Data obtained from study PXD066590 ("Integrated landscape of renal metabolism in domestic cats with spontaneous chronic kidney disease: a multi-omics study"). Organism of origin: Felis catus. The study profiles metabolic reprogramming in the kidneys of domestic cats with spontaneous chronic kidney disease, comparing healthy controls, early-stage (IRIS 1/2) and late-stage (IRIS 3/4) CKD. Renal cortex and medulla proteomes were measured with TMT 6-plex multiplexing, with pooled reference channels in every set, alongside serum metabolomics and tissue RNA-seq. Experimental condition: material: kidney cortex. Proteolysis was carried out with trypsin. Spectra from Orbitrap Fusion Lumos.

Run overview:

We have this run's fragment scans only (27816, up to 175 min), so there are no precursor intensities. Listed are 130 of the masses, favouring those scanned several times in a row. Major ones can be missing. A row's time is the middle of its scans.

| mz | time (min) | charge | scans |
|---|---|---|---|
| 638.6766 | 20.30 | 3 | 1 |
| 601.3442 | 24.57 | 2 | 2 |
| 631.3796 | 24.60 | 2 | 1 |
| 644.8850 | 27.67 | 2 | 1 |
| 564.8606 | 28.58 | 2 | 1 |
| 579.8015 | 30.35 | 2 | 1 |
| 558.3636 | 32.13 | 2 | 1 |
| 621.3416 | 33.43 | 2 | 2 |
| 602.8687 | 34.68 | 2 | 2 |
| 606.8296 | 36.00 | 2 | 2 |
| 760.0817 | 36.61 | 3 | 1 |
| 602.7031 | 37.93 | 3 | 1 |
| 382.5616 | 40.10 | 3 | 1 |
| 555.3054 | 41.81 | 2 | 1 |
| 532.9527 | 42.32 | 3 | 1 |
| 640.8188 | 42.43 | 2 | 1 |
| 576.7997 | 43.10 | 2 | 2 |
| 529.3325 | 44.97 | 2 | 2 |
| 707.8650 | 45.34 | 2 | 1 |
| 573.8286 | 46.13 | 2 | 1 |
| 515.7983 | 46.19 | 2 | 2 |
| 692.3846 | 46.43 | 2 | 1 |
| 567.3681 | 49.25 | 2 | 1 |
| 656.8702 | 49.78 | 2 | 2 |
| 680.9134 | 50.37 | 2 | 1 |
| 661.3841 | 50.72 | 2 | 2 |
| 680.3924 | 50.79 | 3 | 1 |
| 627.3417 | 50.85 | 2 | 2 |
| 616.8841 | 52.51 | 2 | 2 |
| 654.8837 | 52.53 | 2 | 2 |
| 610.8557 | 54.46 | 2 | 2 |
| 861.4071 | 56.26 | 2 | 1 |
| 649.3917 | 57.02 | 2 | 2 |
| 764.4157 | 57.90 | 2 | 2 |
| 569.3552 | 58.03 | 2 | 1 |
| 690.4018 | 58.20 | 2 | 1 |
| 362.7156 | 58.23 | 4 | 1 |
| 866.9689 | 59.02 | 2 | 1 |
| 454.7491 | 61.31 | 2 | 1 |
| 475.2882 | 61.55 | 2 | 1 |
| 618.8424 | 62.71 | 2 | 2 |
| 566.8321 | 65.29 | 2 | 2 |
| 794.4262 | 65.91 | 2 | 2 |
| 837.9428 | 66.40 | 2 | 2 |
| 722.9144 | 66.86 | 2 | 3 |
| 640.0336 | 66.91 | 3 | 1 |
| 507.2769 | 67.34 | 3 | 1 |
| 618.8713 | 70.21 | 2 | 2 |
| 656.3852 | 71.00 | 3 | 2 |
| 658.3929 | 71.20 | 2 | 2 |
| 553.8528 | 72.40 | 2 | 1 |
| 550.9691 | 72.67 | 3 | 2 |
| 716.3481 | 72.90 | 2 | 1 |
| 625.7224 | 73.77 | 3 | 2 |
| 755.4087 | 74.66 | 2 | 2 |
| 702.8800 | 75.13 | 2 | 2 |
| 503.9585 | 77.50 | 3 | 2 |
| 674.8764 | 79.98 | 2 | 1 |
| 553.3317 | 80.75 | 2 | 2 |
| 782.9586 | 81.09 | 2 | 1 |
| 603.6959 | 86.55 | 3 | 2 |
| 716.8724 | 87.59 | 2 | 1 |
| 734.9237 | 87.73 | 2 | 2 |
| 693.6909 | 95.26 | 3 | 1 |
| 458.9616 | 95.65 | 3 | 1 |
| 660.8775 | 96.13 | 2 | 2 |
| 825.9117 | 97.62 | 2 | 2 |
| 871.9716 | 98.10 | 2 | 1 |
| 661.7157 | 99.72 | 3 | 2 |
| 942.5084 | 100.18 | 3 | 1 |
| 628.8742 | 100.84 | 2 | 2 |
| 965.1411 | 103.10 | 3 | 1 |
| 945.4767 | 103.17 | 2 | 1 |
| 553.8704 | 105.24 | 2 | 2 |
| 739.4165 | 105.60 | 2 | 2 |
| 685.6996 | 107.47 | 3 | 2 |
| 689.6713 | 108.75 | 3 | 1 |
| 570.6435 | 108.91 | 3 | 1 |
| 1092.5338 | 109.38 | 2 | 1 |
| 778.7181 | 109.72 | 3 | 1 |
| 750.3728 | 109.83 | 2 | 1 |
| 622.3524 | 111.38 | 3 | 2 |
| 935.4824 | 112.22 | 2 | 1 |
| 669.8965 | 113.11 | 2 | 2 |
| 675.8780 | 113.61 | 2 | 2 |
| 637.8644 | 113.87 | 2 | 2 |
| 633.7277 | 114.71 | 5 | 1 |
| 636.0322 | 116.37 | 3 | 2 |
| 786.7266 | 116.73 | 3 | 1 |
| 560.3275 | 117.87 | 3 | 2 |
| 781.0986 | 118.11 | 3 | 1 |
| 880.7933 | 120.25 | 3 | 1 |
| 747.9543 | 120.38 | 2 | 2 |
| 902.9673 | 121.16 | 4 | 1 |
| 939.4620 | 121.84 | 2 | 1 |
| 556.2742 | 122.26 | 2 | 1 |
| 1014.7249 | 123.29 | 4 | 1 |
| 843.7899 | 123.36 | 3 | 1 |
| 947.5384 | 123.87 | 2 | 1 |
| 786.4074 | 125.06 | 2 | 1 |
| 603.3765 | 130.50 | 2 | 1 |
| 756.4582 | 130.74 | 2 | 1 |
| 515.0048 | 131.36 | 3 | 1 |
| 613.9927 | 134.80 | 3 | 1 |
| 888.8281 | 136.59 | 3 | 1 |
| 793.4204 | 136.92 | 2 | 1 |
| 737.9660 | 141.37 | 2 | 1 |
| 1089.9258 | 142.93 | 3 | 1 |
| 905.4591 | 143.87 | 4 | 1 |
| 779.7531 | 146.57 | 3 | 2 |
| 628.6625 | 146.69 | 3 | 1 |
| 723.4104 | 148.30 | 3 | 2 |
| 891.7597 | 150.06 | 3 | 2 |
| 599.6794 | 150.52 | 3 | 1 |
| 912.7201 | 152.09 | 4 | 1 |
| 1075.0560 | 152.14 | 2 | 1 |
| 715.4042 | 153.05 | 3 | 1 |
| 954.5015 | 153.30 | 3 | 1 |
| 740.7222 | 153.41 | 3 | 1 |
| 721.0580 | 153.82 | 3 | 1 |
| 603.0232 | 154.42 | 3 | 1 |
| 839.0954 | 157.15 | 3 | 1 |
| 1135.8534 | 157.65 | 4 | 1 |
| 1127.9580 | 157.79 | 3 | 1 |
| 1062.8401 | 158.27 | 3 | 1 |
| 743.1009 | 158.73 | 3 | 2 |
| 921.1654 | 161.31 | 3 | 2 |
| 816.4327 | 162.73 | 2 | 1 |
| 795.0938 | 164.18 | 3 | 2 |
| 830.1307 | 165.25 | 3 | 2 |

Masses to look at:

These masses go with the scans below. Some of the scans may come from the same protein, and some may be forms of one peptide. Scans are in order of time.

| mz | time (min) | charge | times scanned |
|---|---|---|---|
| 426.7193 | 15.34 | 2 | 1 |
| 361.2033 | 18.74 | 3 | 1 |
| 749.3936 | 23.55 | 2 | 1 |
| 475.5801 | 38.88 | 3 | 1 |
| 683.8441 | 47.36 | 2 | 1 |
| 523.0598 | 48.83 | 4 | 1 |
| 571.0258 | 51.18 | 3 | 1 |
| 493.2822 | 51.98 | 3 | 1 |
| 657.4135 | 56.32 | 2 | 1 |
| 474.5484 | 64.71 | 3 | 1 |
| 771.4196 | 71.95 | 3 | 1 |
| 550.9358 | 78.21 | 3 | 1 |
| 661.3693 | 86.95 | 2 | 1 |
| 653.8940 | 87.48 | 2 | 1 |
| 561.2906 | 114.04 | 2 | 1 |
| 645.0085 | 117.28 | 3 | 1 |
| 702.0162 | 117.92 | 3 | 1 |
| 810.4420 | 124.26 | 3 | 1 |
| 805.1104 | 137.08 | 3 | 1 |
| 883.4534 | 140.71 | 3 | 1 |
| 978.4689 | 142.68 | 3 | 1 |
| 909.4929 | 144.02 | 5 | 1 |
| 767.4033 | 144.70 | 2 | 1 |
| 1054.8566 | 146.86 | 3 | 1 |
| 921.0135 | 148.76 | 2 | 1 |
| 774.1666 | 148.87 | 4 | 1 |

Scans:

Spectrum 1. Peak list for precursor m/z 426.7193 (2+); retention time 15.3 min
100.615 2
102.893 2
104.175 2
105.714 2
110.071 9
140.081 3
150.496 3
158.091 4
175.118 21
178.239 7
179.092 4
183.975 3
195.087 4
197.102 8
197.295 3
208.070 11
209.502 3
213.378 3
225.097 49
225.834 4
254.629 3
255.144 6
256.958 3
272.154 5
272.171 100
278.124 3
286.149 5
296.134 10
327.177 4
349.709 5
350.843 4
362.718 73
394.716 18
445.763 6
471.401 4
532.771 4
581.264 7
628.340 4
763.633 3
Assignment: SHAGLDPR (confidence 95%)
Source protein: Fatty acid synthase (FASN, A0ABI7YDG3)
Fragment annotation: y2+ at 272.17, b2+ at 225.10, y1+ at 175.12, b3+ at 296.13, Imm-H at 110.07, a2+ at 197.10, b6+ at 581.26, y2-NH3+ at 255.14, y6+ at 628.34, y1-NH3+ at 158.09, b3-H2O+ at 278.12

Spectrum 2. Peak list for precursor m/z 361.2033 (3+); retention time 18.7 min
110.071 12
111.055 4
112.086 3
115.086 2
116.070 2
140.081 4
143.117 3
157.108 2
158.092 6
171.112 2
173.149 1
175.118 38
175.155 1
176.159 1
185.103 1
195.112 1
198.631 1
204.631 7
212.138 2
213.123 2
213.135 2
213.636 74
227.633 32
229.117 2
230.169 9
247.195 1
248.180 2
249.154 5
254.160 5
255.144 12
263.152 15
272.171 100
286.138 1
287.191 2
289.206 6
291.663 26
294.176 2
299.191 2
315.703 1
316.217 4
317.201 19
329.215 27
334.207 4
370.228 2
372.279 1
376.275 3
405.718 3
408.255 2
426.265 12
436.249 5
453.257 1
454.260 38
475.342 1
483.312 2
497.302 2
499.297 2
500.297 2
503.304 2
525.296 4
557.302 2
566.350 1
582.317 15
Relative to scan 1, the neutral mass is about 229.16 Da heavier. The peaks in common include that scan's y1+ and y2+. Shifted by that mass: that scan's b2+ to 454.26, b3+ to 525.30.
Assignment: [TMT6plex]-SHAGLDPR (confidence 99%)
Source protein: Fatty acid synthase (FASN, A0ABI7YDG3)
Fragment annotation: y2+ at 272.17, b2+ at 454.26, y1+ at 175.12, b2++ at 227.63, b4++ at 291.66, b1+ at 317.20, b4+ at 582.32, b3++ at 263.15, y2-NH3+ at 255.14, Imm-H at 110.07, a2+ at 426.27, tag ion at 230.17, y1-NH3+ at 158.09, a1+ at 289.21, y2-H2O+ at 254.16, b2-H2O+ at 436.25, b3+ at 525.30, b6++ at 405.72, int(GL-CO) at 143.12, Imm-R-NH3 at 112.09, a3+ at 497.30, int(GL) at 171.11, y5+ at 557.30, y1-H2O+ at 157.11, int(LD) at 229.12, int(GLD) at 286.14

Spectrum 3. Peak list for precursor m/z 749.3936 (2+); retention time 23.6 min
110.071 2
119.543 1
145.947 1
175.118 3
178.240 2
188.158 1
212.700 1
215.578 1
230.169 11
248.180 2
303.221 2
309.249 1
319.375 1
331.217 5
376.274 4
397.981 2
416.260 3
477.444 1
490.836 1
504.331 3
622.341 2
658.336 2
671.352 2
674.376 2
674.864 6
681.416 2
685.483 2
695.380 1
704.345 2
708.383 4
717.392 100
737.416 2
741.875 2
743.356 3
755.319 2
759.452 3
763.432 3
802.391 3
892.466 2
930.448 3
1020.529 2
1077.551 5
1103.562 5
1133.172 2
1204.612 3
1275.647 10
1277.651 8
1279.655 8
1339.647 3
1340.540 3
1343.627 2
Assignment: [TMT6plex]-TM[Oxidation]QEMQQK[TMT6plex] (confidence 90%)
Source protein: Actinin alpha 4 (ACTN4, A0ABI8AA22)
Fragment annotation: precursor-CH4SO++ at 717.39, tag ion at 230.17, b1+ at 331.22, y7-CH4SO+ at 1103.56, y1+ at 376.27, y2+ at 504.33, b6-CH4SO+ at 930.45, b5-CH4SO+ at 802.39, y4+ at 763.43, a1+ at 303.22, b4-CH4SO+ at 671.35, y6+ at 1020.53, y5+ at 892.47

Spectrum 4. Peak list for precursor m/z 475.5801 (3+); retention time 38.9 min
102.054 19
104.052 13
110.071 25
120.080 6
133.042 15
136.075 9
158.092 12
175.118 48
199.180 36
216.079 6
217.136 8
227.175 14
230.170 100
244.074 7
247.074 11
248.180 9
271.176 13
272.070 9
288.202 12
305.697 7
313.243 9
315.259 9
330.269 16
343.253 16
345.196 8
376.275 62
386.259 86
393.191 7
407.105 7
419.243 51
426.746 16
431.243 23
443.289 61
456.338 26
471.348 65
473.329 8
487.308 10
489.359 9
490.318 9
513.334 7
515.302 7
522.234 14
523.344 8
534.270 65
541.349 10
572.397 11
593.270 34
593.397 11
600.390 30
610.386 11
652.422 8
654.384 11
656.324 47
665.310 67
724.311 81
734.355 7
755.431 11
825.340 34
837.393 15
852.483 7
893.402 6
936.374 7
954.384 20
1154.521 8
Assignment: LK[TMT6plex]EC[Carbamidomethyl]MDMLR (confidence 99%)
Source protein: glutaminase (GLS, A0ABI7ZHV7)
Fragment annotation: tag ion at 230.17, y5+ at 665.31, b2+ at 471.35, y4+ at 534.27, y3+ at 419.24, y1+ at 175.12, y8++ at 656.32, y6+ at 825.34, b3+ at 600.39, y7+ at 954.38, Imm-E at 102.05, Imm-C(cam) at 133.04, b2-H2O++ at 227.18, y2-NH3+ at 271.18, Imm-M at 104.05, y2+ at 288.20, y1-NH3+ at 158.09, a3+ at 572.40, y7-H2O+ at 936.37, int(C[Carbamidomethyl]MD) at 407.11

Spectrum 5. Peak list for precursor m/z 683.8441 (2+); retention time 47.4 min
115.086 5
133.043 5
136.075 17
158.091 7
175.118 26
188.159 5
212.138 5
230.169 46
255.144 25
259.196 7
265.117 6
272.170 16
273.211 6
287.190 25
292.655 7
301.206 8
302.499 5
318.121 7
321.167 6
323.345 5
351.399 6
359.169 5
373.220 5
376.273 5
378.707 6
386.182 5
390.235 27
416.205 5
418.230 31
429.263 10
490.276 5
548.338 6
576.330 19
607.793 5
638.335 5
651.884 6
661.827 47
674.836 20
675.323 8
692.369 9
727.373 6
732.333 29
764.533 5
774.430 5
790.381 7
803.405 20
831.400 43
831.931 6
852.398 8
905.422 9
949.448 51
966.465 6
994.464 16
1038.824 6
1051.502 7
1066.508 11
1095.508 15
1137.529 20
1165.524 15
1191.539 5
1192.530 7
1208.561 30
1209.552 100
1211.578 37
Assignment: [TMT6plex]-GMPC[Carbamidomethyl]GVYTPR (confidence 99%)
Source protein: Insulin-like growth factor-binding protein 4 (IGFBP4, A0ABI7ZTT4)
Fragment annotation: y8+ at 949.45, tag ion at 230.17, b6+ at 831.40, b2+ at 418.23, b5+ at 732.33, a2+ at 390.24, y1+ at 175.12, b1+ at 287.19, y2-NH3+ at 255.14, a6+ at 803.41, precursor-H2O++ at 674.84, Imm-Y at 136.08, b7+ at 994.46, y2+ at 272.17, b8+ at 1095.51, y6+ at 692.37, y7+ at 852.40, y1-NH3+ at 158.09, a1+ at 259.20, int(YT) at 265.12, a7+ at 966.47, Imm-C(cam) at 133.04, y3+ at 373.22
Likely co-fragmented peptide: [TMT6plex]-AAGFPTASVC[Carbamidomethyl]R (2+, m/z 683.36): b3+ at 429.26, b4+ at 576.33, b6+ at 774.43, y7+ at 790.38

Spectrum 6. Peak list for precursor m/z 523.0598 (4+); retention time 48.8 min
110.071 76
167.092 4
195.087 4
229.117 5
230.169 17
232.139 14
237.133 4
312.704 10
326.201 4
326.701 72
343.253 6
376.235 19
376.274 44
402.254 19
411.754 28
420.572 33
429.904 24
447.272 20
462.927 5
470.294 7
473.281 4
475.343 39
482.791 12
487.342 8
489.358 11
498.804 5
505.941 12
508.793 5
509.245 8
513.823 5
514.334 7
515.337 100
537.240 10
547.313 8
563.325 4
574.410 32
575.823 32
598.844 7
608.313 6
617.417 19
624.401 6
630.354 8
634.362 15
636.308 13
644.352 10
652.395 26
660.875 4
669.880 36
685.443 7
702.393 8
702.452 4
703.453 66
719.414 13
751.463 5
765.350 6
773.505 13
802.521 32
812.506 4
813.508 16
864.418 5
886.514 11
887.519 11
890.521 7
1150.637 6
Assignment: [TMT6plex]-TALHVAAAEGHVEVVK[TMT6plex] (confidence 99%)
Source protein: glutaminase (GLS, A0ABI7ZHV7)
Fragment annotation: b3+ at 515.34, Imm-H at 110.07, b4++ at 326.70, y4+ at 703.45, y1+ at 376.27, y2+ at 475.34, y11++ at 669.88, y3+ at 574.41, y5+ at 802.52, b10++ at 575.82, b6++ at 411.75, b4+ at 652.40, b11+++ at 429.90, b7++ at 447.27, b2+ at 402.25, b5++ at 376.24, tag ion at 230.17, y10++ at 634.36, y12++ at 719.41, b8++ at 482.79, b13+++ at 505.94, b11++ at 644.35, b9++ at 547.31, a3+ at 487.34, y9++ at 598.84, y4-H2O+ at 685.44, y6++ at 470.29, a4+ at 624.40, b10+ at 1150.64, y7++ at 498.80, b12+++ at 462.93, b5+ at 751.46, int(VE) at 229.12, y11-H2O++ at 660.88, y8++ at 563.33, int(GH) at 195.09, int(GH-CO) at 167.09, int(HV) at 237.13

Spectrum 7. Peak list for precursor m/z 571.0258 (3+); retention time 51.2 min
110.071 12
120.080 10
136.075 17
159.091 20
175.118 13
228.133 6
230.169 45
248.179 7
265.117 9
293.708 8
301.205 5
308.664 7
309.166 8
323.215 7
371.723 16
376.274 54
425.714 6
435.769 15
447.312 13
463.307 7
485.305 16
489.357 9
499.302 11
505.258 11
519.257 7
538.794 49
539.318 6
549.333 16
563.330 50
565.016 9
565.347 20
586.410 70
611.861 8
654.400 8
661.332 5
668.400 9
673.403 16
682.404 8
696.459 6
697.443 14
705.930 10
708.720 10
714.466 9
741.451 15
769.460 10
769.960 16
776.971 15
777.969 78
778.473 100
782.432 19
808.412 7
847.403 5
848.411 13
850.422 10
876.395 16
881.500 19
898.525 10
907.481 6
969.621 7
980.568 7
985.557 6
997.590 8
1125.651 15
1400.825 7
Assignment: [TMT6plex]-AGIRDGVVQPLK[TMT6plex] (confidence 99%)
Source protein: Fatty acid synthase (FASN, A0ABI7YDG3)
Fragment annotation: y3+ at 586.41, y1+ at 376.27, b9++ at 563.33, tag ion at 230.17, precursor-NH3+++ at 565.35, b6-NH3+ at 782.43, b7-NH3+ at 881.50, b5++ at 371.72, b9+ at 1125.65, y4-NH3+ at 697.44, b8++ at 499.30, b7+ at 898.53, y11++ at 705.93, y2+ at 489.36, b11++ at 668.40, precursor-H2O+++ at 565.02, y4+ at 714.47, y3++ at 293.71, b10++ at 611.86, b8+ at 997.59, y7+ at 969.62, b8-NH3+ at 980.57, y4-H2O+ at 696.46, b1+ at 301.21

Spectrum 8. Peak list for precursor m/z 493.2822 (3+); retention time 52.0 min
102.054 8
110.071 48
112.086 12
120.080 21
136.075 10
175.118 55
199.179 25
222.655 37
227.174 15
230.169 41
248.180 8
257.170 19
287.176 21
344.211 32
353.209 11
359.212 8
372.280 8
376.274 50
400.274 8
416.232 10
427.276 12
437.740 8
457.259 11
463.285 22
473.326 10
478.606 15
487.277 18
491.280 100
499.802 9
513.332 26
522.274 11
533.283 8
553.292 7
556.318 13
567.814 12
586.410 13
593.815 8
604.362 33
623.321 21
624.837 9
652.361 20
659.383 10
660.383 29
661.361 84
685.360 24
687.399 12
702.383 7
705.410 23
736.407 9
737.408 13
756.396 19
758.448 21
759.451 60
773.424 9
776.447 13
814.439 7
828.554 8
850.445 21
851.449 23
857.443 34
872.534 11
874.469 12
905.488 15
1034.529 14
Assignment: [TMT6plex]-NFITAEELRR (confidence 99%)
Source protein: Actinin alpha 4 (ACTN4, A0ABI8AA22)
Fragment annotation: b2+ at 491.28, y1+ at 175.12, tag ion at 230.17, y3++ at 222.66, y7-NH3+ at 857.44, b3+ at 604.36, b1+ at 344.21, y5-NH3+ at 685.36, b4+ at 705.41, a2+ at 463.29, Imm-F at 120.08, y4++ at 287.18, b9++ at 652.36, y6-NH3+ at 756.40, precursor-H2O+++ at 487.28, b6+ at 905.49, b7+ at 1034.53, y4-NH3+ at 556.32, b5+ at 776.45, Imm-R-NH3 at 112.09, y9++ at 567.81, b4-H2O+ at 687.40, y3-NH3+ at 427.28, y7+ at 874.47, y6+ at 773.42, Imm-E at 102.05, y7++ at 437.74, y5+ at 702.38

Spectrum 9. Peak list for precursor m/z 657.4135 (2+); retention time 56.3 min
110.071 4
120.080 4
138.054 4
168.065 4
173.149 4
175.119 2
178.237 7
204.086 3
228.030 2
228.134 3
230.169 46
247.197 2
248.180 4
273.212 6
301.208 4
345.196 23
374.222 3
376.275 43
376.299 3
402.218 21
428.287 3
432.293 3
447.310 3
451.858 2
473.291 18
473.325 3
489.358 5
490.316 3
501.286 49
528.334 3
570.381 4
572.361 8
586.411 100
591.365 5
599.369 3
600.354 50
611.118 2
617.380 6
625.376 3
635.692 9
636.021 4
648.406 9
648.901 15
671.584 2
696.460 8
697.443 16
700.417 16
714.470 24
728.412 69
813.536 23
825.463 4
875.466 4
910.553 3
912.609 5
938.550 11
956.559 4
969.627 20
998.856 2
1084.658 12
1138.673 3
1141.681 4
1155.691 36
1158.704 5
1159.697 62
Relative to scan 7, this peptide measures about 397.24 Da lighter. Shared peaks include scan 7's y1+, y2+, y3+, y4+ and y7+. Shifted by that mass: that scan's b7+ to 501.29 (b3+ here), b8+ to 600.35 (b4+ here), b9+ to 728.41 (b5+ here).
Assignment: [TMT6plex]-DGVVQPLK[TMT6plex] (confidence 99%)
Source protein: Fatty acid synthase (FASN, A0ABI7YDG3)
Fragment annotation: y3+ at 586.41, b5+ at 728.41, b4+ at 600.35, b3+ at 501.29, tag ion at 230.17, y1+ at 376.28, y4+ at 714.47, b1+ at 345.20, y5+ at 813.54, b2+ at 402.22, y7+ at 969.63, a3+ at 473.29, y4-NH3+ at 697.44, a5+ at 700.42, precursor-NH3++ at 648.90, b7+ at 938.55, precursor-H2O++ at 648.41, a4+ at 572.36, y4-H2O+ at 696.46, y6+ at 912.61, y2+ at 489.36, b6+ at 825.46, a2+ at 374.22, a7+ at 910.55, int(VQ) at 228.13

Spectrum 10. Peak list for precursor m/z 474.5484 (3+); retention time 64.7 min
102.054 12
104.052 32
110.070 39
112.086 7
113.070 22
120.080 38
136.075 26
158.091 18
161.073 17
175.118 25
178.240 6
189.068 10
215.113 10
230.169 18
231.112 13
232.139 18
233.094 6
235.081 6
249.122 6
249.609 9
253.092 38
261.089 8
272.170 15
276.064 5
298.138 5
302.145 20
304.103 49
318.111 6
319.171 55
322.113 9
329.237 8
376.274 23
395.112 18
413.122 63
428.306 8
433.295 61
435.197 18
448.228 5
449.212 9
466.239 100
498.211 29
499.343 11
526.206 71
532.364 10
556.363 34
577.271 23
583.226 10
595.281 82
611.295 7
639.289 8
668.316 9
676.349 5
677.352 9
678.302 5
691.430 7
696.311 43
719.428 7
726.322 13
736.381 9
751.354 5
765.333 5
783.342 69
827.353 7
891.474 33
Assignment: HDC[Carbamidomethyl]LLGMEFSGR (confidence 99%)
Source protein: Fatty acid synthase (FASN, A0ABI7YDG3)
Fragment annotation: y4+ at 466.24, y5+ at 595.28, b4+ at 526.21, y7+ at 783.34, b3+ at 413.12, y3+ at 319.17, b6+ at 696.31, Imm-H at 110.07, b2+ at 253.09, Imm-F at 120.08, Imm-M at 104.05, a4+ at 498.21, y1+ at 175.12, y5-H2O+ at 577.27, y3-NH3+ at 302.15, y1-NH3+ at 158.09, y2+ at 232.14, b3-H2O+ at 395.11, int(GM-CO) at 161.07, y6+ at 726.32, Imm-E at 102.05, y2-NH3+ at 215.11, int(GM) at 189.07, a6+ at 668.32, y4-NH3+ at 449.21, int(ME) at 261.09, b5+ at 639.29, b7+ at 827.35, a5+ at 611.30, Imm-R-NH3 at 112.09, b2-H2O+ at 235.08, int(GME) at 318.11, int(ME-CO) at 233.09, y7-H2O+ at 765.33, y4-H2O+ at 448.23, int(DC[Carbamidomethyl]) at 276.06, b6-H2O+ at 678.30

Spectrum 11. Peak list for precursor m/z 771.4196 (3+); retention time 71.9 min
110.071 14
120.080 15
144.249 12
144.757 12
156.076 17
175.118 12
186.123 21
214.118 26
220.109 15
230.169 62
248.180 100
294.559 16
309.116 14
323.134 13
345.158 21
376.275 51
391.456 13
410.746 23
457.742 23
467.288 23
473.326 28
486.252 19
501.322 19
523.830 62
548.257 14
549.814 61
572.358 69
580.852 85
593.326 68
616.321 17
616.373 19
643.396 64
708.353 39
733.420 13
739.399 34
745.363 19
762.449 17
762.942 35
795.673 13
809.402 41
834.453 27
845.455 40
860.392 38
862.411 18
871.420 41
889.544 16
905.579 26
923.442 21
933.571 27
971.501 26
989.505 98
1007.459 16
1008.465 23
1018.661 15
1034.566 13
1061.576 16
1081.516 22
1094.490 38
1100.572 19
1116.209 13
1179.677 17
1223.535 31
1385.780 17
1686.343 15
Assignment: [TMT6plex]-RVYATILNAGTNTDGC[Carbamidomethyl]K[TMT6plex] (confidence 99%)
Source protein: Fatty acid synthase (FASN, A0ABI7YDG3)
Fragment annotation: b8++ at 580.85, y3+ at 593.33, tag ion at 230.17, b7++ at 523.83, y1+ at 376.28, y5+ at 809.40, y4+ at 708.35, b6+ at 933.57, a6+ at 905.58, b6++ at 467.29, b5++ at 410.75, y8+ at 1081.52, y6+ at 923.44, b9++ at 616.37, y7-NH3+ at 1007.46

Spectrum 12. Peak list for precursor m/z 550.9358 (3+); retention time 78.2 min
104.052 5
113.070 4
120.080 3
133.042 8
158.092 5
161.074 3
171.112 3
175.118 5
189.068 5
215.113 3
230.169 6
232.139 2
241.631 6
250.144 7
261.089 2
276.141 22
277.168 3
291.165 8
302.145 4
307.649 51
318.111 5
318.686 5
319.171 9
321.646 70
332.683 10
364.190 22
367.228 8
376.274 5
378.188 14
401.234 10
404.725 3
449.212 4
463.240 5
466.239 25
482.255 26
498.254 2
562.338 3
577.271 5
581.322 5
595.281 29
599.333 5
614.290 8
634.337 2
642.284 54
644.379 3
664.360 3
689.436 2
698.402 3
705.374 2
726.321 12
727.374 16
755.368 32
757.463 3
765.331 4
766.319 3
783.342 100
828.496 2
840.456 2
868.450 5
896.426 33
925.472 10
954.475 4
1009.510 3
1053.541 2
Relative to scan 10, this peptide measures about 229.16 Da heavier. The peaks in common include scan 10's y1+, y2+, y3+, y4+, y5+, y6+ and y7+. Moved by the same mass: scan 10's b2+ to 482.26, b3+ to 642.28, b4+ to 755.37, b5+ to 868.45, b6+ to 925.47.
Assignment: [TMT6plex]-HDC[Carbamidomethyl]LLGMEFSGR (confidence 99%)
Source protein: Fatty acid synthase (FASN, A0ABI7YDG3)
Fragment annotation: y7+ at 783.34, b3++ at 321.65, b3+ at 642.28, y8+ at 896.43, b4+ at 755.37, y5+ at 595.28, b2+ at 482.26, y4+ at 466.24, a4+ at 727.37, b4++ at 378.19, y6+ at 726.32, b6+ at 925.47, y3+ at 319.17, b1+ at 367.23, a3+ at 614.29, Imm-C(cam) at 133.04, tag ion at 230.17, b2++ at 241.63, Imm-M at 104.05, b6++ at 463.24, int(GME) at 318.11, b5+ at 868.45, y1+ at 175.12, int(GM) at 189.07, y5-H2O+ at 577.27, y1-NH3+ at 158.09, y3-NH3+ at 302.15, y7-H2O+ at 765.33, y4-NH3+ at 449.21, y7-NH3+ at 766.32, Imm-F at 120.08, y9+ at 1009.51, int(LG) at 171.11, int(GM-CO) at 161.07, y2-NH3+ at 215.11, y2+ at 232.14, int(ME) at 261.09, a5+ at 840.46

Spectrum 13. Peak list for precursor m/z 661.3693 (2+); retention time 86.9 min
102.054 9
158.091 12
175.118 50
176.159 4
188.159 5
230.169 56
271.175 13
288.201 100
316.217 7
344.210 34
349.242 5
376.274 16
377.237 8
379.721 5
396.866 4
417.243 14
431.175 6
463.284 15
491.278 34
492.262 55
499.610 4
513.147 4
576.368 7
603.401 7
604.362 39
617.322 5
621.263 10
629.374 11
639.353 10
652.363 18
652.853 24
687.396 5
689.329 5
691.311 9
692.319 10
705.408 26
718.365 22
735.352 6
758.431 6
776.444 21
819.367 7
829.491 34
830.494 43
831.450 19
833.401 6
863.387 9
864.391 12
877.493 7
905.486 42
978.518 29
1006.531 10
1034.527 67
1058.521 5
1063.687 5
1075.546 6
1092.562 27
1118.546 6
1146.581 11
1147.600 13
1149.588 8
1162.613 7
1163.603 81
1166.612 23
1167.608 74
Compared with scan 8, this peptide measures about 156.10 Da lighter. The peaks in common include scan 8's b1+, b2+, b3+, b4+, b5+, b6+, b7+ and y1+. Moved by the same mass: scan 8's y6+ to 617.32 (y5+ here), y7+ to 718.37 (y6+ here).
Assignment: [TMT6plex]-NFITAEELR (confidence 99%)
Source protein: Actinin alpha 4 (ACTN4, A0ABI8AA22)
Fragment annotation: y2+ at 288.20, b7+ at 1034.53, tag ion at 230.17, y1+ at 175.12, b6+ at 905.49, b3+ at 604.36, b2+ at 491.28, b1+ at 344.21, y8+ at 978.52, b4+ at 705.41, precursor-NH3++ at 652.85, y6+ at 718.37, b5+ at 776.44, y7+ at 831.45, precursor-H2O++ at 652.36, a2+ at 463.28, y3+ at 417.24, y2-NH3+ at 271.18, y1-NH3+ at 158.09, a7+ at 1006.53, Imm-E at 102.05, a1+ at 316.22, a3+ at 576.37, a6+ at 877.49, b5-H2O+ at 758.43, int(TAEE) at 431.18, b4-H2O+ at 687.40, y5+ at 617.32

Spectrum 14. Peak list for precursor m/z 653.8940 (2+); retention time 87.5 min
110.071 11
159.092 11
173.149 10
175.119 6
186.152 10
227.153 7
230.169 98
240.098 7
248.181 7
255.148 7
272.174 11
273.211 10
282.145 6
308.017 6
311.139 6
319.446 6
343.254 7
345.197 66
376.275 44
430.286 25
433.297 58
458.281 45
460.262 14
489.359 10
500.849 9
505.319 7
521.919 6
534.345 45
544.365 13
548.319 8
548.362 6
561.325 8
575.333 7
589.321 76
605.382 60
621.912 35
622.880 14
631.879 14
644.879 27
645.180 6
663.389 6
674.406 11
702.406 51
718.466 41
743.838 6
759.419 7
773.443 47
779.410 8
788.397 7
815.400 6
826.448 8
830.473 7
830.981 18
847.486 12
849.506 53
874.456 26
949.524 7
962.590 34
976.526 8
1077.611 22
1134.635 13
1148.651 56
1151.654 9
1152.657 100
Assignment: [TMT6plex]-DIMLATGK[TMT6plex] (confidence 99%)
Source protein: Fatty acid synthase (FASN, A0ABI7YDG3)
Fragment annotation: tag ion at 230.17, b3+ at 589.32, b1+ at 345.20, y4+ at 605.38, y2+ at 433.30, y6+ at 849.51, b4+ at 702.41, b5+ at 773.44, y3+ at 534.35, b2+ at 458.28, y1+ at 376.28, y5+ at 718.47, y7+ at 962.59, a2+ at 430.29, a4+ at 674.41, a3+ at 561.33
Likely co-fragmented peptide: [TMT6plex]-TEWLDGK[TMT6plex] (2+, m/z 653.87): b2+ at 460.26, b4+ at 759.42, y5+ at 847.49, b5+ at 874.46, y6+ at 976.53

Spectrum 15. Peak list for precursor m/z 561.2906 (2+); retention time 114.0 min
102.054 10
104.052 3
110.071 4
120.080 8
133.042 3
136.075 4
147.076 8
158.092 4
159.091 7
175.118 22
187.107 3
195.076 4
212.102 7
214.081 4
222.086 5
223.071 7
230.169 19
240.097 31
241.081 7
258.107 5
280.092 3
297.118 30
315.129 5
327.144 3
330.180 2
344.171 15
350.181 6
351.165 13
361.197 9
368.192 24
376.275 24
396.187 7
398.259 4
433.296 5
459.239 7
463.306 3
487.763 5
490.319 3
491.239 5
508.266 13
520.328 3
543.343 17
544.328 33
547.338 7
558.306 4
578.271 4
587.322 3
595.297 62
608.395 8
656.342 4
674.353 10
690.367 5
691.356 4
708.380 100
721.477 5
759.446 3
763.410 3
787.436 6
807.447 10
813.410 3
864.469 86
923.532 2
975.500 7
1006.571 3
Assignment: no reliable match

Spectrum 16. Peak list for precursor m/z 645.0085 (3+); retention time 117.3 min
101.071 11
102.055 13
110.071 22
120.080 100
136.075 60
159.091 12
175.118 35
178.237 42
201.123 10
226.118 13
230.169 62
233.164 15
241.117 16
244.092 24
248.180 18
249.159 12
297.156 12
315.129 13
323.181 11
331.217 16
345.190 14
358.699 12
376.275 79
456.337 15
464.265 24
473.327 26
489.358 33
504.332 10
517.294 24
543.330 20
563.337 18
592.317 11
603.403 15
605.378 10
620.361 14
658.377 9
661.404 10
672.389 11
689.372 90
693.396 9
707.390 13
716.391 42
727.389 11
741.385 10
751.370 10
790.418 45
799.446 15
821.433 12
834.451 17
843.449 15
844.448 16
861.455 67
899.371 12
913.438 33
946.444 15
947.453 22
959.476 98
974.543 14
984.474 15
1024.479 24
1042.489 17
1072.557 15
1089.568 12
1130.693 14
Assignment: [TMT6plex]-TWQAQDLATPQAFAR (confidence 99%)
Source protein: NAD-dependent protein deacylase sirtuin-5, mitochondrial (SIRT5, A0ABI7Y312)
Fragment annotation: Imm-F at 120.08, b6+ at 959.48, y6+ at 689.37, y8+ at 861.46, tag ion at 230.17, y7+ at 790.42, b4+ at 716.39, y1+ at 175.12, b2+ at 517.29, y4+ at 464.27, int(QD) at 244.09, b1+ at 331.22, b5+ at 844.45, b7+ at 1072.56, y8-H2O+ at 843.45, y6++ at 345.19, y9+ at 974.54, int(PQ) at 226.12, int(AQD) at 315.13, y10+ at 1089.57, Imm-W at 159.09, int(PQA) at 297.16, y5+ at 592.32, Imm-Q at 101.07

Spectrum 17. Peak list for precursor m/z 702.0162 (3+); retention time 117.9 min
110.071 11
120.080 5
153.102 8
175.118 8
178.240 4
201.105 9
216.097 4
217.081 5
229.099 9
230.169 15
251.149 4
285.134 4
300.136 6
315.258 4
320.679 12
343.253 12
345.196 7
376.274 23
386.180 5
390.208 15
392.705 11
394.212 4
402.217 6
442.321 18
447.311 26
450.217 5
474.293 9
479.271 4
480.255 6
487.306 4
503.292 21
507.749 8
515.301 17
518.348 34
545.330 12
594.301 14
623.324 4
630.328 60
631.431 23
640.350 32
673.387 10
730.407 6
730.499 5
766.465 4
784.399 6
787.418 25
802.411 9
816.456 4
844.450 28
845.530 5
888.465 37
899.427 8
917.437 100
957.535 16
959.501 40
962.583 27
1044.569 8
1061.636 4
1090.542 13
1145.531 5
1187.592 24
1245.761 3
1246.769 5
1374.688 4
Assignment: [TMT6plex]-DGLDATDPMATFHLSQR (confidence 99%)
Source protein: Fatty acid synthase (FASN, A0ABI7YDG3)
Fragment annotation: b7+ at 917.44, b4+ at 630.33, y8+ at 959.50, y7+ at 888.47, y5+ at 640.35, y6+ at 787.42, y10+ at 1187.59, y4+ at 503.29, b3+ at 515.30, y3+ at 390.21, tag ion at 230.17, y10++ at 594.30, y9+ at 1090.54, y5++ at 320.68, Imm-H at 110.07, b6+ at 802.41, int(PM) at 229.10, int(PM-CO) at 201.11, b7-H2O+ at 899.43, y1+ at 175.12, b1+ at 345.20, y8++ at 480.26, b2+ at 402.22, int(PMA) at 300.14, b6-H2O+ at 784.40, b9+ at 1145.53, int(TD) at 217.08, Imm-F at 120.08, int(TFH) at 386.18, int(FH) at 285.13, a3+ at 487.31, y6++ at 394.21, int(HL) at 251.15, int(SQ) at 216.10, y5-NH3+ at 623.32

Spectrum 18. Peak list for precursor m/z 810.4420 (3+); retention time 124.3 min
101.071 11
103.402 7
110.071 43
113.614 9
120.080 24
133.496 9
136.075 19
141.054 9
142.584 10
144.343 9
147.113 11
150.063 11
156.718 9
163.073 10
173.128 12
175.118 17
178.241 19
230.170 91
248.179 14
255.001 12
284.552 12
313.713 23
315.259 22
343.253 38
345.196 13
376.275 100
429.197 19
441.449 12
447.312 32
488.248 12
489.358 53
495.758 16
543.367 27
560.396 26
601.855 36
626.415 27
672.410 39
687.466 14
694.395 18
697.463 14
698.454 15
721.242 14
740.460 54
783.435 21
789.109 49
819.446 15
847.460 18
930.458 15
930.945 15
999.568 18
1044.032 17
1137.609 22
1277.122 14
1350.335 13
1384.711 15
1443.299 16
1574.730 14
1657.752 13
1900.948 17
Assignment: [TMT6plex]-ISIEM[Oxidation]NGTLEDQLNHLK[TMT6plex] (confidence 99%)
Source protein: Actinin alpha 4 (ACTN4, A0ABI8AA22)
Fragment annotation: y1+ at 376.28, tag ion at 230.17, y4+ at 740.46, y2+ at 489.36, precursor-CH4SO+++ at 789.11, Imm-H at 110.07, b4+ at 672.41, b1+ at 343.25, b3+ at 543.37, y3+ at 626.42, y3++ at 313.71, a1+ at 315.26, y16++ at 1044.03, b5+ at 819.45, b11-CH4SO+ at 1384.71, Imm-Q at 101.07

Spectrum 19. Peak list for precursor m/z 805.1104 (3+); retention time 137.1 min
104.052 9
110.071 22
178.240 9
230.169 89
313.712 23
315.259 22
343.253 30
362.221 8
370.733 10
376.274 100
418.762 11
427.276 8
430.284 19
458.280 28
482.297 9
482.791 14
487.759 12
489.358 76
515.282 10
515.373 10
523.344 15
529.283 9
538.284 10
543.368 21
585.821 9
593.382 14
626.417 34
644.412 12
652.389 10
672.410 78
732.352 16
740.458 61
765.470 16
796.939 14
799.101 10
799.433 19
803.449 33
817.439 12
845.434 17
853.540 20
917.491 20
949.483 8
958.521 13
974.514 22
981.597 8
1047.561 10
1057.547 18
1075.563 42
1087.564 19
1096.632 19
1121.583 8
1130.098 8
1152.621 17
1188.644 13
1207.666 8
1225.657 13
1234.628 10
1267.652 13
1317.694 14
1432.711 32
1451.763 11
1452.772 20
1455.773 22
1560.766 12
Compared with scan 18, this peptide measures about 15.99 Da lighter. Shared peaks include that scan's b1+, b3+, b4+, y1+, y2+, y3+, y3++ and y4+. Moved by the same mass: scan 18's b5+ to 803.45.
Assignment: [TMT6plex]-ISIEMNGTLEDQLNHLK[TMT6plex] (confidence 99%)
Source protein: Actinin alpha 4 (ACTN4, A0ABI8AA22)
Fragment annotation: y1+ at 376.27, tag ion at 230.17, b4+ at 672.41, y2+ at 489.36, y4+ at 740.46, b8+ at 1075.56, y3+ at 626.42, b5+ at 803.45, b11+ at 1432.71, b1+ at 343.25, y3++ at 313.71, Imm-H at 110.07, b7+ at 974.51, a1+ at 315.26, b3+ at 543.37, y5+ at 853.54, b6+ at 917.49, y7+ at 1096.63, precursor-NH3+++ at 799.43, b2+ at 430.28, b8-H2O+ at 1057.55, y6-NH3++ at 482.79, b10+ at 1317.69, b9+ at 1188.64, y8+ at 1225.66, a4+ at 644.41, b12+ at 1560.77, y5-NH3++ at 418.76, y4++ at 370.73, a8+ at 1047.56, precursor-H2O+++ at 799.10, a3+ at 515.37, Imm-M at 104.05, y4-NH3++ at 362.22, y8-H2O+ at 1207.67, y6+ at 981.60, y5++ at 427.28

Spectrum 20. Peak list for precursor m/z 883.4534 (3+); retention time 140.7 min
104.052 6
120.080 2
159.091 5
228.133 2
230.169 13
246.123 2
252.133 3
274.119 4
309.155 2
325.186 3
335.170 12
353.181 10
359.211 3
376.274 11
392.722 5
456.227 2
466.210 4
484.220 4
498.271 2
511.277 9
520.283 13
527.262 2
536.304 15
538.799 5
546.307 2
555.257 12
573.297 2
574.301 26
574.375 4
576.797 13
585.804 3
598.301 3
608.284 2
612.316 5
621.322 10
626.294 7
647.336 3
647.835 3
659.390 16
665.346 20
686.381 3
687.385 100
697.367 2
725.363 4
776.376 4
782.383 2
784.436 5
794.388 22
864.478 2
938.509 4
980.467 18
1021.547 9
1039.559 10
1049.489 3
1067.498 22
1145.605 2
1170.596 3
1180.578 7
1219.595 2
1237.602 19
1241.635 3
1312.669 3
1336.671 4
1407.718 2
Assignment: [TMT6plex]-ETNIPPGTMAAVGLSWEEC[Carbamidomethyl]K[TMT6plex] (confidence 99%)
Source protein: Fatty acid synthase (FASN, A0ABI7YDG3)
Fragment annotation: b4+ at 687.39, b3+ at 574.30, y4+ at 794.39, y6+ at 1067.50, y3+ at 665.35, y8+ at 1237.60, y5+ at 980.47, a4+ at 659.39, y2+ at 536.30, tag ion at 230.17, int(PPGTMA) at 555.26, y1+ at 376.27, b8+ at 1039.56, int(PPGT) at 353.18, b8-H2O+ at 1021.55, y7+ at 1180.58, Imm-M at 104.05, b5+ at 784.44, Imm-W at 159.09, y9+ at 1336.67, b7+ at 938.51, y4-H2O+ at 776.38, int(SW) at 274.12, int(PPGTM) at 484.22, b11+ at 1312.67, b10+ at 1241.64, b1+ at 359.21, y3-H2O+ at 647.34, int(PPG) at 252.13, b9+ at 1170.60, int(NIP) at 325.19, y6-H2O+ at 1049.49, a3+ at 546.31, y10+ at 1407.72, int(SW-CO) at 246.12, int(NI) at 228.13, y8-H2O+ at 1219.60

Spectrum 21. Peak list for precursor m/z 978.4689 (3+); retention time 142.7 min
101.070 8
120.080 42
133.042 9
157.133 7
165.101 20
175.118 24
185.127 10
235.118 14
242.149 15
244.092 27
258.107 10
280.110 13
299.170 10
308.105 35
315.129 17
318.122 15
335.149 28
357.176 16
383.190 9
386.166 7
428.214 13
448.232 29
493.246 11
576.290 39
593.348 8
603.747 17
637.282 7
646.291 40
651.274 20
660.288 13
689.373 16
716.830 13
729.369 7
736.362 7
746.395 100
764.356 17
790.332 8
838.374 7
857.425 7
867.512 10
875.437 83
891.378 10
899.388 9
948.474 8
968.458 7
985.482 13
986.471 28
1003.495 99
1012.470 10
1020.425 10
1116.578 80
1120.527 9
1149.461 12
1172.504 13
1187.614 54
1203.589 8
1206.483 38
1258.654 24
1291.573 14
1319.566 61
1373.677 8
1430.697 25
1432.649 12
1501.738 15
Assignment: FC[Carbamidomethyl]FTPHTEEGLLAGDAALQEGLQLC[Carbamidomethyl]R (confidence 99%)
Source protein: Fatty acid synthase (FASN, A0ABI7YDG3)
Fragment annotation: y6+ at 746.40, y8+ at 1003.50, y7+ at 875.44, y9+ at 1116.58, b11+ at 1319.57, y10+ at 1187.61, Imm-F at 120.08, y4+ at 576.29, b10+ at 1206.48, b2+ at 308.11, y3+ at 448.23, y2+ at 335.15, y8-NH3+ at 986.47, int(AGD) at 244.09, y13+ at 1430.70, y11+ at 1258.65, y1+ at 175.12, int(PHTEEG) at 651.27, int(QEG) at 315.13, b10++ at 603.75, int(LAGD) at 357.18, y5+ at 689.37, y14+ at 1501.74, int(LQ) at 242.15, y2-NH3+ at 318.12, int(PH) at 235.12, a11+ at 1291.57, y8-H2O+ at 985.48, b12++ at 716.83, int(LQEG) at 428.21, b11++ at 660.29, a2+ at 280.11, b12+ at 1432.65, b9+ at 1149.46, y8-H2O++ at 493.25, int(LA) at 185.13, b8+ at 1020.43, b7+ at 891.38, int(QE) at 258.11, int(GLQ) at 299.17, Imm-C(cam) at 133.04, y12+ at 1373.68, Imm-Q at 101.07, y18-H2O++ at 948.47, b6+ at 790.33, int(LA-CO) at 157.13, b15++ at 838.37, y6-NH3+ at 729.37, y7-H2O+ at 857.43

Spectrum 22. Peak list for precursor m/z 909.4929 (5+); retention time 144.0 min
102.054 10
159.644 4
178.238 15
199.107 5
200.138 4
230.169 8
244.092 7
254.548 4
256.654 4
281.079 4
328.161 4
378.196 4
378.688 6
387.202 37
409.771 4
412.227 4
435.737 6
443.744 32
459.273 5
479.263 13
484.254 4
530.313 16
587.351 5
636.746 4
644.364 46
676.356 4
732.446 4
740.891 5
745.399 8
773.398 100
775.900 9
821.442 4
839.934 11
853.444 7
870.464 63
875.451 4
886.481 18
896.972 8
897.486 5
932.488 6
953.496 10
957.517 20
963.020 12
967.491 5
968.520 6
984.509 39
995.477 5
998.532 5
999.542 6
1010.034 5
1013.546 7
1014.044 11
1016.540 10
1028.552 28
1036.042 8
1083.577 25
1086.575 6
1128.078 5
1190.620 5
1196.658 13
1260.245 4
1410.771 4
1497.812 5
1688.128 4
Assignment: [TMT6plex]-AGTANELAAPTPK[TMT6plex]EDTPAGQQAQLNLSTLLVNPEGPTLTR (confidence 90%)
Source protein: Fatty acid synthase (FASN, A0ABI7YDG3)
Fragment annotation: b6+ at 773.40, y8+ at 870.46, y9+ at 984.51, b9+ at 1028.55, y10+ at 1083.58, b8+ at 957.52, b7+ at 886.48, b4+ at 530.31, y11+ at 1196.66, b15++ at 963.02, b16++ iso1 at 1014.04, Imm-E at 102.05, a6+ at 745.40, tag ion at 230.17, b16++ at 1013.55, y8-NH3+ at 853.44, int(NE) at 244.09, y8++ at 435.74, y5+ at 587.35, int(PTPK[TMT6plex]ED) at 897.49, y14+ at 1497.81, b3+ at 459.27, y9-NH3+ at 967.49, int(PT) at 199.11, int(QQA) at 328.16

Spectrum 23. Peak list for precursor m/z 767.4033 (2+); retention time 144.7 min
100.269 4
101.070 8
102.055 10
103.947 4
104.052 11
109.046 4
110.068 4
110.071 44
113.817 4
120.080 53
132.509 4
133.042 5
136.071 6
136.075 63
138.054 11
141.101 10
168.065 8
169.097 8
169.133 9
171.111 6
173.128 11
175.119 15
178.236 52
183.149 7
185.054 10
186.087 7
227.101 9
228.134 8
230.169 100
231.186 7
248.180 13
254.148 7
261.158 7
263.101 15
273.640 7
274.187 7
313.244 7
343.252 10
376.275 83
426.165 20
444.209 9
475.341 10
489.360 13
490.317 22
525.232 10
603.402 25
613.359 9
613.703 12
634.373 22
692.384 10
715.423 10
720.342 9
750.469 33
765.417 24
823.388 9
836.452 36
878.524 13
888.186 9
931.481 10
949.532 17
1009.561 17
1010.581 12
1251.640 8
Assignment: FDYVMQFLNK[TMT6plex] (confidence 99%)
Source protein: glutaminase (GLS, A0ABI7ZHV7)
Fragment annotation: tag ion at 230.17, y1+ at 376.28, Imm-Y at 136.08, Imm-F at 120.08, y4+ at 750.47, y3+ at 603.40, y2+ at 490.32, b3+ at 426.17, y6+ at 1009.56, b2+ at 263.10, y5+ at 878.52, Imm-M at 104.05, b4+ at 525.23, Imm-Q at 101.07

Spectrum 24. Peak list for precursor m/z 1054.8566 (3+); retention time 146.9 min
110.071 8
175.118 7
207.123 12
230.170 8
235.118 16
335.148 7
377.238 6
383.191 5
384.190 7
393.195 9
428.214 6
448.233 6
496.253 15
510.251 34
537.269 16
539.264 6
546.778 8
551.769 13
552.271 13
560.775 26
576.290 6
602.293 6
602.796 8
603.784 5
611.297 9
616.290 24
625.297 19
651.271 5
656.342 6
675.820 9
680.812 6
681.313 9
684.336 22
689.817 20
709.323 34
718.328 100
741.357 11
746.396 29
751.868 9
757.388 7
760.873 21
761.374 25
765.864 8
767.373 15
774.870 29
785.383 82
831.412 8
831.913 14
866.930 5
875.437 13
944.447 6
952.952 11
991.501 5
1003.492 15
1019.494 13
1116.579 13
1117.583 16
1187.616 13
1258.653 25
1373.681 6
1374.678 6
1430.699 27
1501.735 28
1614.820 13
Compared with scan 21, this peptide measures about 229.16 Da heavier. The peaks in common include scan 21's y7+, y8+, y9+, y10+, y11+, y12+, y13+ and y14+. Moved by the same mass, divided by the ion's charge: scan 21's b2+ to 537.27, b6+ to 1019.49, b10++ to 718.33, b11++ to 774.87, b12++ to 831.41.
Assignment: [TMT6plex]-FC[Carbamidomethyl]FTPHTEEGLLAGDAALQEGLQLC[Carbamidomethyl]R (confidence 99%)
Source protein: Fatty acid synthase (FASN, A0ABI7YDG3)
Fragment annotation: b10++ at 718.33, b4+ at 785.38, b10-H2O++ at 709.32, b6++ at 510.25, y6+ at 746.40, b11++ at 774.87, y14+ at 1501.74, y13+ at 1430.70, b7++ at 560.78, y11+ at 1258.65, b8-H2O++ at 616.29, b3+ at 684.34, b9++ at 689.82, b8++ at 625.30, b2+ at 537.27, y9+ iso1 at 1117.58, int(PH) at 235.12, b4-H2O+ at 767.37, y8+ at 1003.49, b12++ iso1 at 831.91, y7+ at 875.44, y10+ at 1187.62, y15+ at 1614.82, b7-H2O++ iso1 at 552.27, y9+ at 1116.58, b7-H2O++ at 551.77, b6+ at 1019.49, int(PH-CO) at 207.12, b15++ at 952.95, b9-H2O++ iso1 at 681.31, b12++ at 831.41, Imm-H at 110.07, b11-H2O++ at 765.86, tag ion at 230.17, y1+ at 175.12, a4+ at 757.39, y2+ at 335.15, a3+ at 656.34, int(LQEG) at 428.21, b1+ at 377.24, b9-H2O++ at 680.81, y4+ at 576.29, y12+ iso1 at 1374.68, y3+ at 448.23, y12+ at 1373.68, a6+ at 991.50, int(PHTEEG) at 651.27, b13++ at 866.93

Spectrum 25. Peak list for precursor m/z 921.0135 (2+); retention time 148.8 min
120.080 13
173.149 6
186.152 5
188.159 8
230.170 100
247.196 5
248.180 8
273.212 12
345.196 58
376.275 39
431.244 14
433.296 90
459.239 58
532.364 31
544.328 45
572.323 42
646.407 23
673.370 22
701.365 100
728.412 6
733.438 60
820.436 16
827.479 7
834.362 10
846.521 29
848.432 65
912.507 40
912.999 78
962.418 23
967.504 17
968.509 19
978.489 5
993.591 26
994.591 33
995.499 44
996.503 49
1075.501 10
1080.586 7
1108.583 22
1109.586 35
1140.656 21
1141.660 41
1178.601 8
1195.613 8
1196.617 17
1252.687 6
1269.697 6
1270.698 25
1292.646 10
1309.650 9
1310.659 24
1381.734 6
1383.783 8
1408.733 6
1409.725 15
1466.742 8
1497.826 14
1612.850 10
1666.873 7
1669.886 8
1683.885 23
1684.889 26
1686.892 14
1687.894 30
Assignment: [TMT6plex]-DNLEFFLSNVGK[TMT6plex] (confidence 99%)
Source protein: Fatty acid synthase (FASN, A0ABI7YDG3)
Fragment annotation: b4+ at 701.37, tag ion at 230.17, y2+ at 433.30, b5+ at 848.43, y5+ at 733.44, b1+ at 345.20, b2+ at 459.24, b6+ iso1 at 996.50, a3+ at 544.33, b6+ at 995.50, b3+ at 572.32, y1+ at 376.28, y7+ iso1 at 994.59, y3+ at 532.36, y6+ at 846.52, y7+ at 993.59, y4+ at 646.41, b7+ at 1108.58, a4+ at 673.37, y8+ at 1140.66, a6+ iso1 at 968.51, a6+ at 967.50, a5+ at 820.44, a2+ at 431.24, Imm-F at 120.08, b9+ at 1309.65, b8+ at 1195.61, a7+ at 1080.59, y9+ at 1269.70, b10+ at 1408.73

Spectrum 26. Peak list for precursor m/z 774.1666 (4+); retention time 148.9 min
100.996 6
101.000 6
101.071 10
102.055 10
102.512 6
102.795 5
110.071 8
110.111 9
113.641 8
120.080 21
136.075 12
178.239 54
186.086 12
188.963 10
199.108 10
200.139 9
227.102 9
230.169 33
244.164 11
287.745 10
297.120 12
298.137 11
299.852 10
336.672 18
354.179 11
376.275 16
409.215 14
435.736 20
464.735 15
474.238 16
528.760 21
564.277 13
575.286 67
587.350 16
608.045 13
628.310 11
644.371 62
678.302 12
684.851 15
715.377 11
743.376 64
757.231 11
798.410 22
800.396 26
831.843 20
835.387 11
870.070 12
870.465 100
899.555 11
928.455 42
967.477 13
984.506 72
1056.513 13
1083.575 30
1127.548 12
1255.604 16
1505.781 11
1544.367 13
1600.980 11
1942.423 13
Assignment: [TMT6plex]-EDTPAGQQAQLNLSTLLVNPEGPTLTR picked at isotope +1 (confidence 99%)
Source protein: Fatty acid synthase (FASN, A0ABI7YDG3)
Fragment annotation: y8+ at 870.47, y9+ at 984.51, b3+ at 575.29, b5+ at 743.38, y6+ at 644.37, b7+ at 928.46, tag ion at 230.17, y10+ at 1083.58, b6+ at 800.40, y8++ at 435.74, y5+ at 587.35, b2+ at 474.24, b10+ at 1255.60, b8+ at 1056.51, y9-NH3+ at 967.48, b9+ at 1127.55, int(GQ) at 186.09, a5+ at 715.38, int(TP) at 199.11, Imm-E at 102.06, Imm-Q at 101.07, int(PE) at 227.10

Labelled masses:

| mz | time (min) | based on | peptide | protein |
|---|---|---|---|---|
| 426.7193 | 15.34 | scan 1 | SHAGLDPR | FASN |
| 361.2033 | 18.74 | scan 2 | [TMT6plex]-SHAGLDPR | FASN |
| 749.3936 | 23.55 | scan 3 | [TMT6plex]-TM[Oxidation]QEMQQK[TMT6plex] | ACTN4 |
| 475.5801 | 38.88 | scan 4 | LK[TMT6plex]EC[Carbamidomethyl]MDMLR | GLS |
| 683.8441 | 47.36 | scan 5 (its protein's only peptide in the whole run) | [TMT6plex]-GMPC[Carbamidomethyl]GVYTPR | IGFBP4 (rests on one peptide) |
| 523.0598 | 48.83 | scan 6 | [TMT6plex]-TALHVAAAEGHVEVVK[TMT6plex] | GLS |
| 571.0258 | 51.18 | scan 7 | [TMT6plex]-AGIRDGVVQPLK[TMT6plex] | FASN |
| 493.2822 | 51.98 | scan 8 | [TMT6plex]-NFITAEELRR | ACTN4 |
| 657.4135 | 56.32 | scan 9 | [TMT6plex]-DGVVQPLK[TMT6plex] | FASN |
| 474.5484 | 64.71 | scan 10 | HDC[Carbamidomethyl]LLGMEFSGR | FASN |
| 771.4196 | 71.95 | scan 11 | [TMT6plex]-RVYATILNAGTNTDGC[Carbamidomethyl]K[TMT6plex] | FASN |
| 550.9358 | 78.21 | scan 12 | [TMT6plex]-HDC[Carbamidomethyl]LLGMEFSGR | FASN |
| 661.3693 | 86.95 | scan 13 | [TMT6plex]-NFITAEELR | ACTN4 |
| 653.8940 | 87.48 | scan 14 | [TMT6plex]-DIMLATGK[TMT6plex] | FASN |
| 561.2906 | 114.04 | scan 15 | unassigned | - |
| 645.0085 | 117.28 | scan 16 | [TMT6plex]-TWQAQDLATPQAFAR | SIRT5 |
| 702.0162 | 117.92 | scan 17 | [TMT6plex]-DGLDATDPMATFHLSQR | FASN |
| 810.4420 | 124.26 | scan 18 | [TMT6plex]-ISIEM[Oxidation]NGTLEDQLNHLK[TMT6plex] | ACTN4 |
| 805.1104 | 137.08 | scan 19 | [TMT6plex]-ISIEMNGTLEDQLNHLK[TMT6plex] | ACTN4 |
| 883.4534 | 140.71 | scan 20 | [TMT6plex]-ETNIPPGTMAAVGLSWEEC[Carbamidomethyl]K[TMT6plex] | FASN |
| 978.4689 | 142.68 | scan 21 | FC[Carbamidomethyl]FTPHTEEGLLAGDAALQEGLQLC[Carbamidomethyl]R | FASN |
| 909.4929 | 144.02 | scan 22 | [TMT6plex]-AGTANELAAPTPK[TMT6plex]EDTPAGQQAQLNLSTLLVNPEGPTLTR | FASN |
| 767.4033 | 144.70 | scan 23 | FDYVMQFLNK[TMT6plex] | GLS |
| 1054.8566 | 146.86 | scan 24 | [TMT6plex]-FC[Carbamidomethyl]FTPHTEEGLLAGDAALQEGLQLC[Carbamidomethyl]R | FASN |
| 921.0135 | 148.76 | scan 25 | [TMT6plex]-DNLEFFLSNVGK[TMT6plex] | FASN |
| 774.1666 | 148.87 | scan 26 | [TMT6plex]-EDTPAGQQAQLNLSTLLVNPEGPTLTR picked at isotope +1 | FASN |

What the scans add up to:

- Scans 1, 2, 7, 9, 10, 11, 12, 14, 17, 20, 21, 22, 24, 25 and 26: 12 peptides of Fatty acid synthase (FASN, A0ABI7YDG3). These scans cover residues 394-410, 765-784, 944-955, 1127-1143, 1272-1297, 1730-1737, 1750-1761, 1971-1982, 2350-2389 and 2564-2571 of its 2668 residues.
- Scans 3, 8, 13, 18 and 19: 4 peptides of Actinin alpha 4 (ACTN4, A0ABI8AA22). These scans cover residues 437-444, 788-804 and 973-982 of its 1078 residues.
- Scans 4, 6 and 23: 3 peptides of glutaminase (GLS, A0ABI7ZHV7). These scans cover residues 178-186, 358-367 and 591-606 of its 672 residues.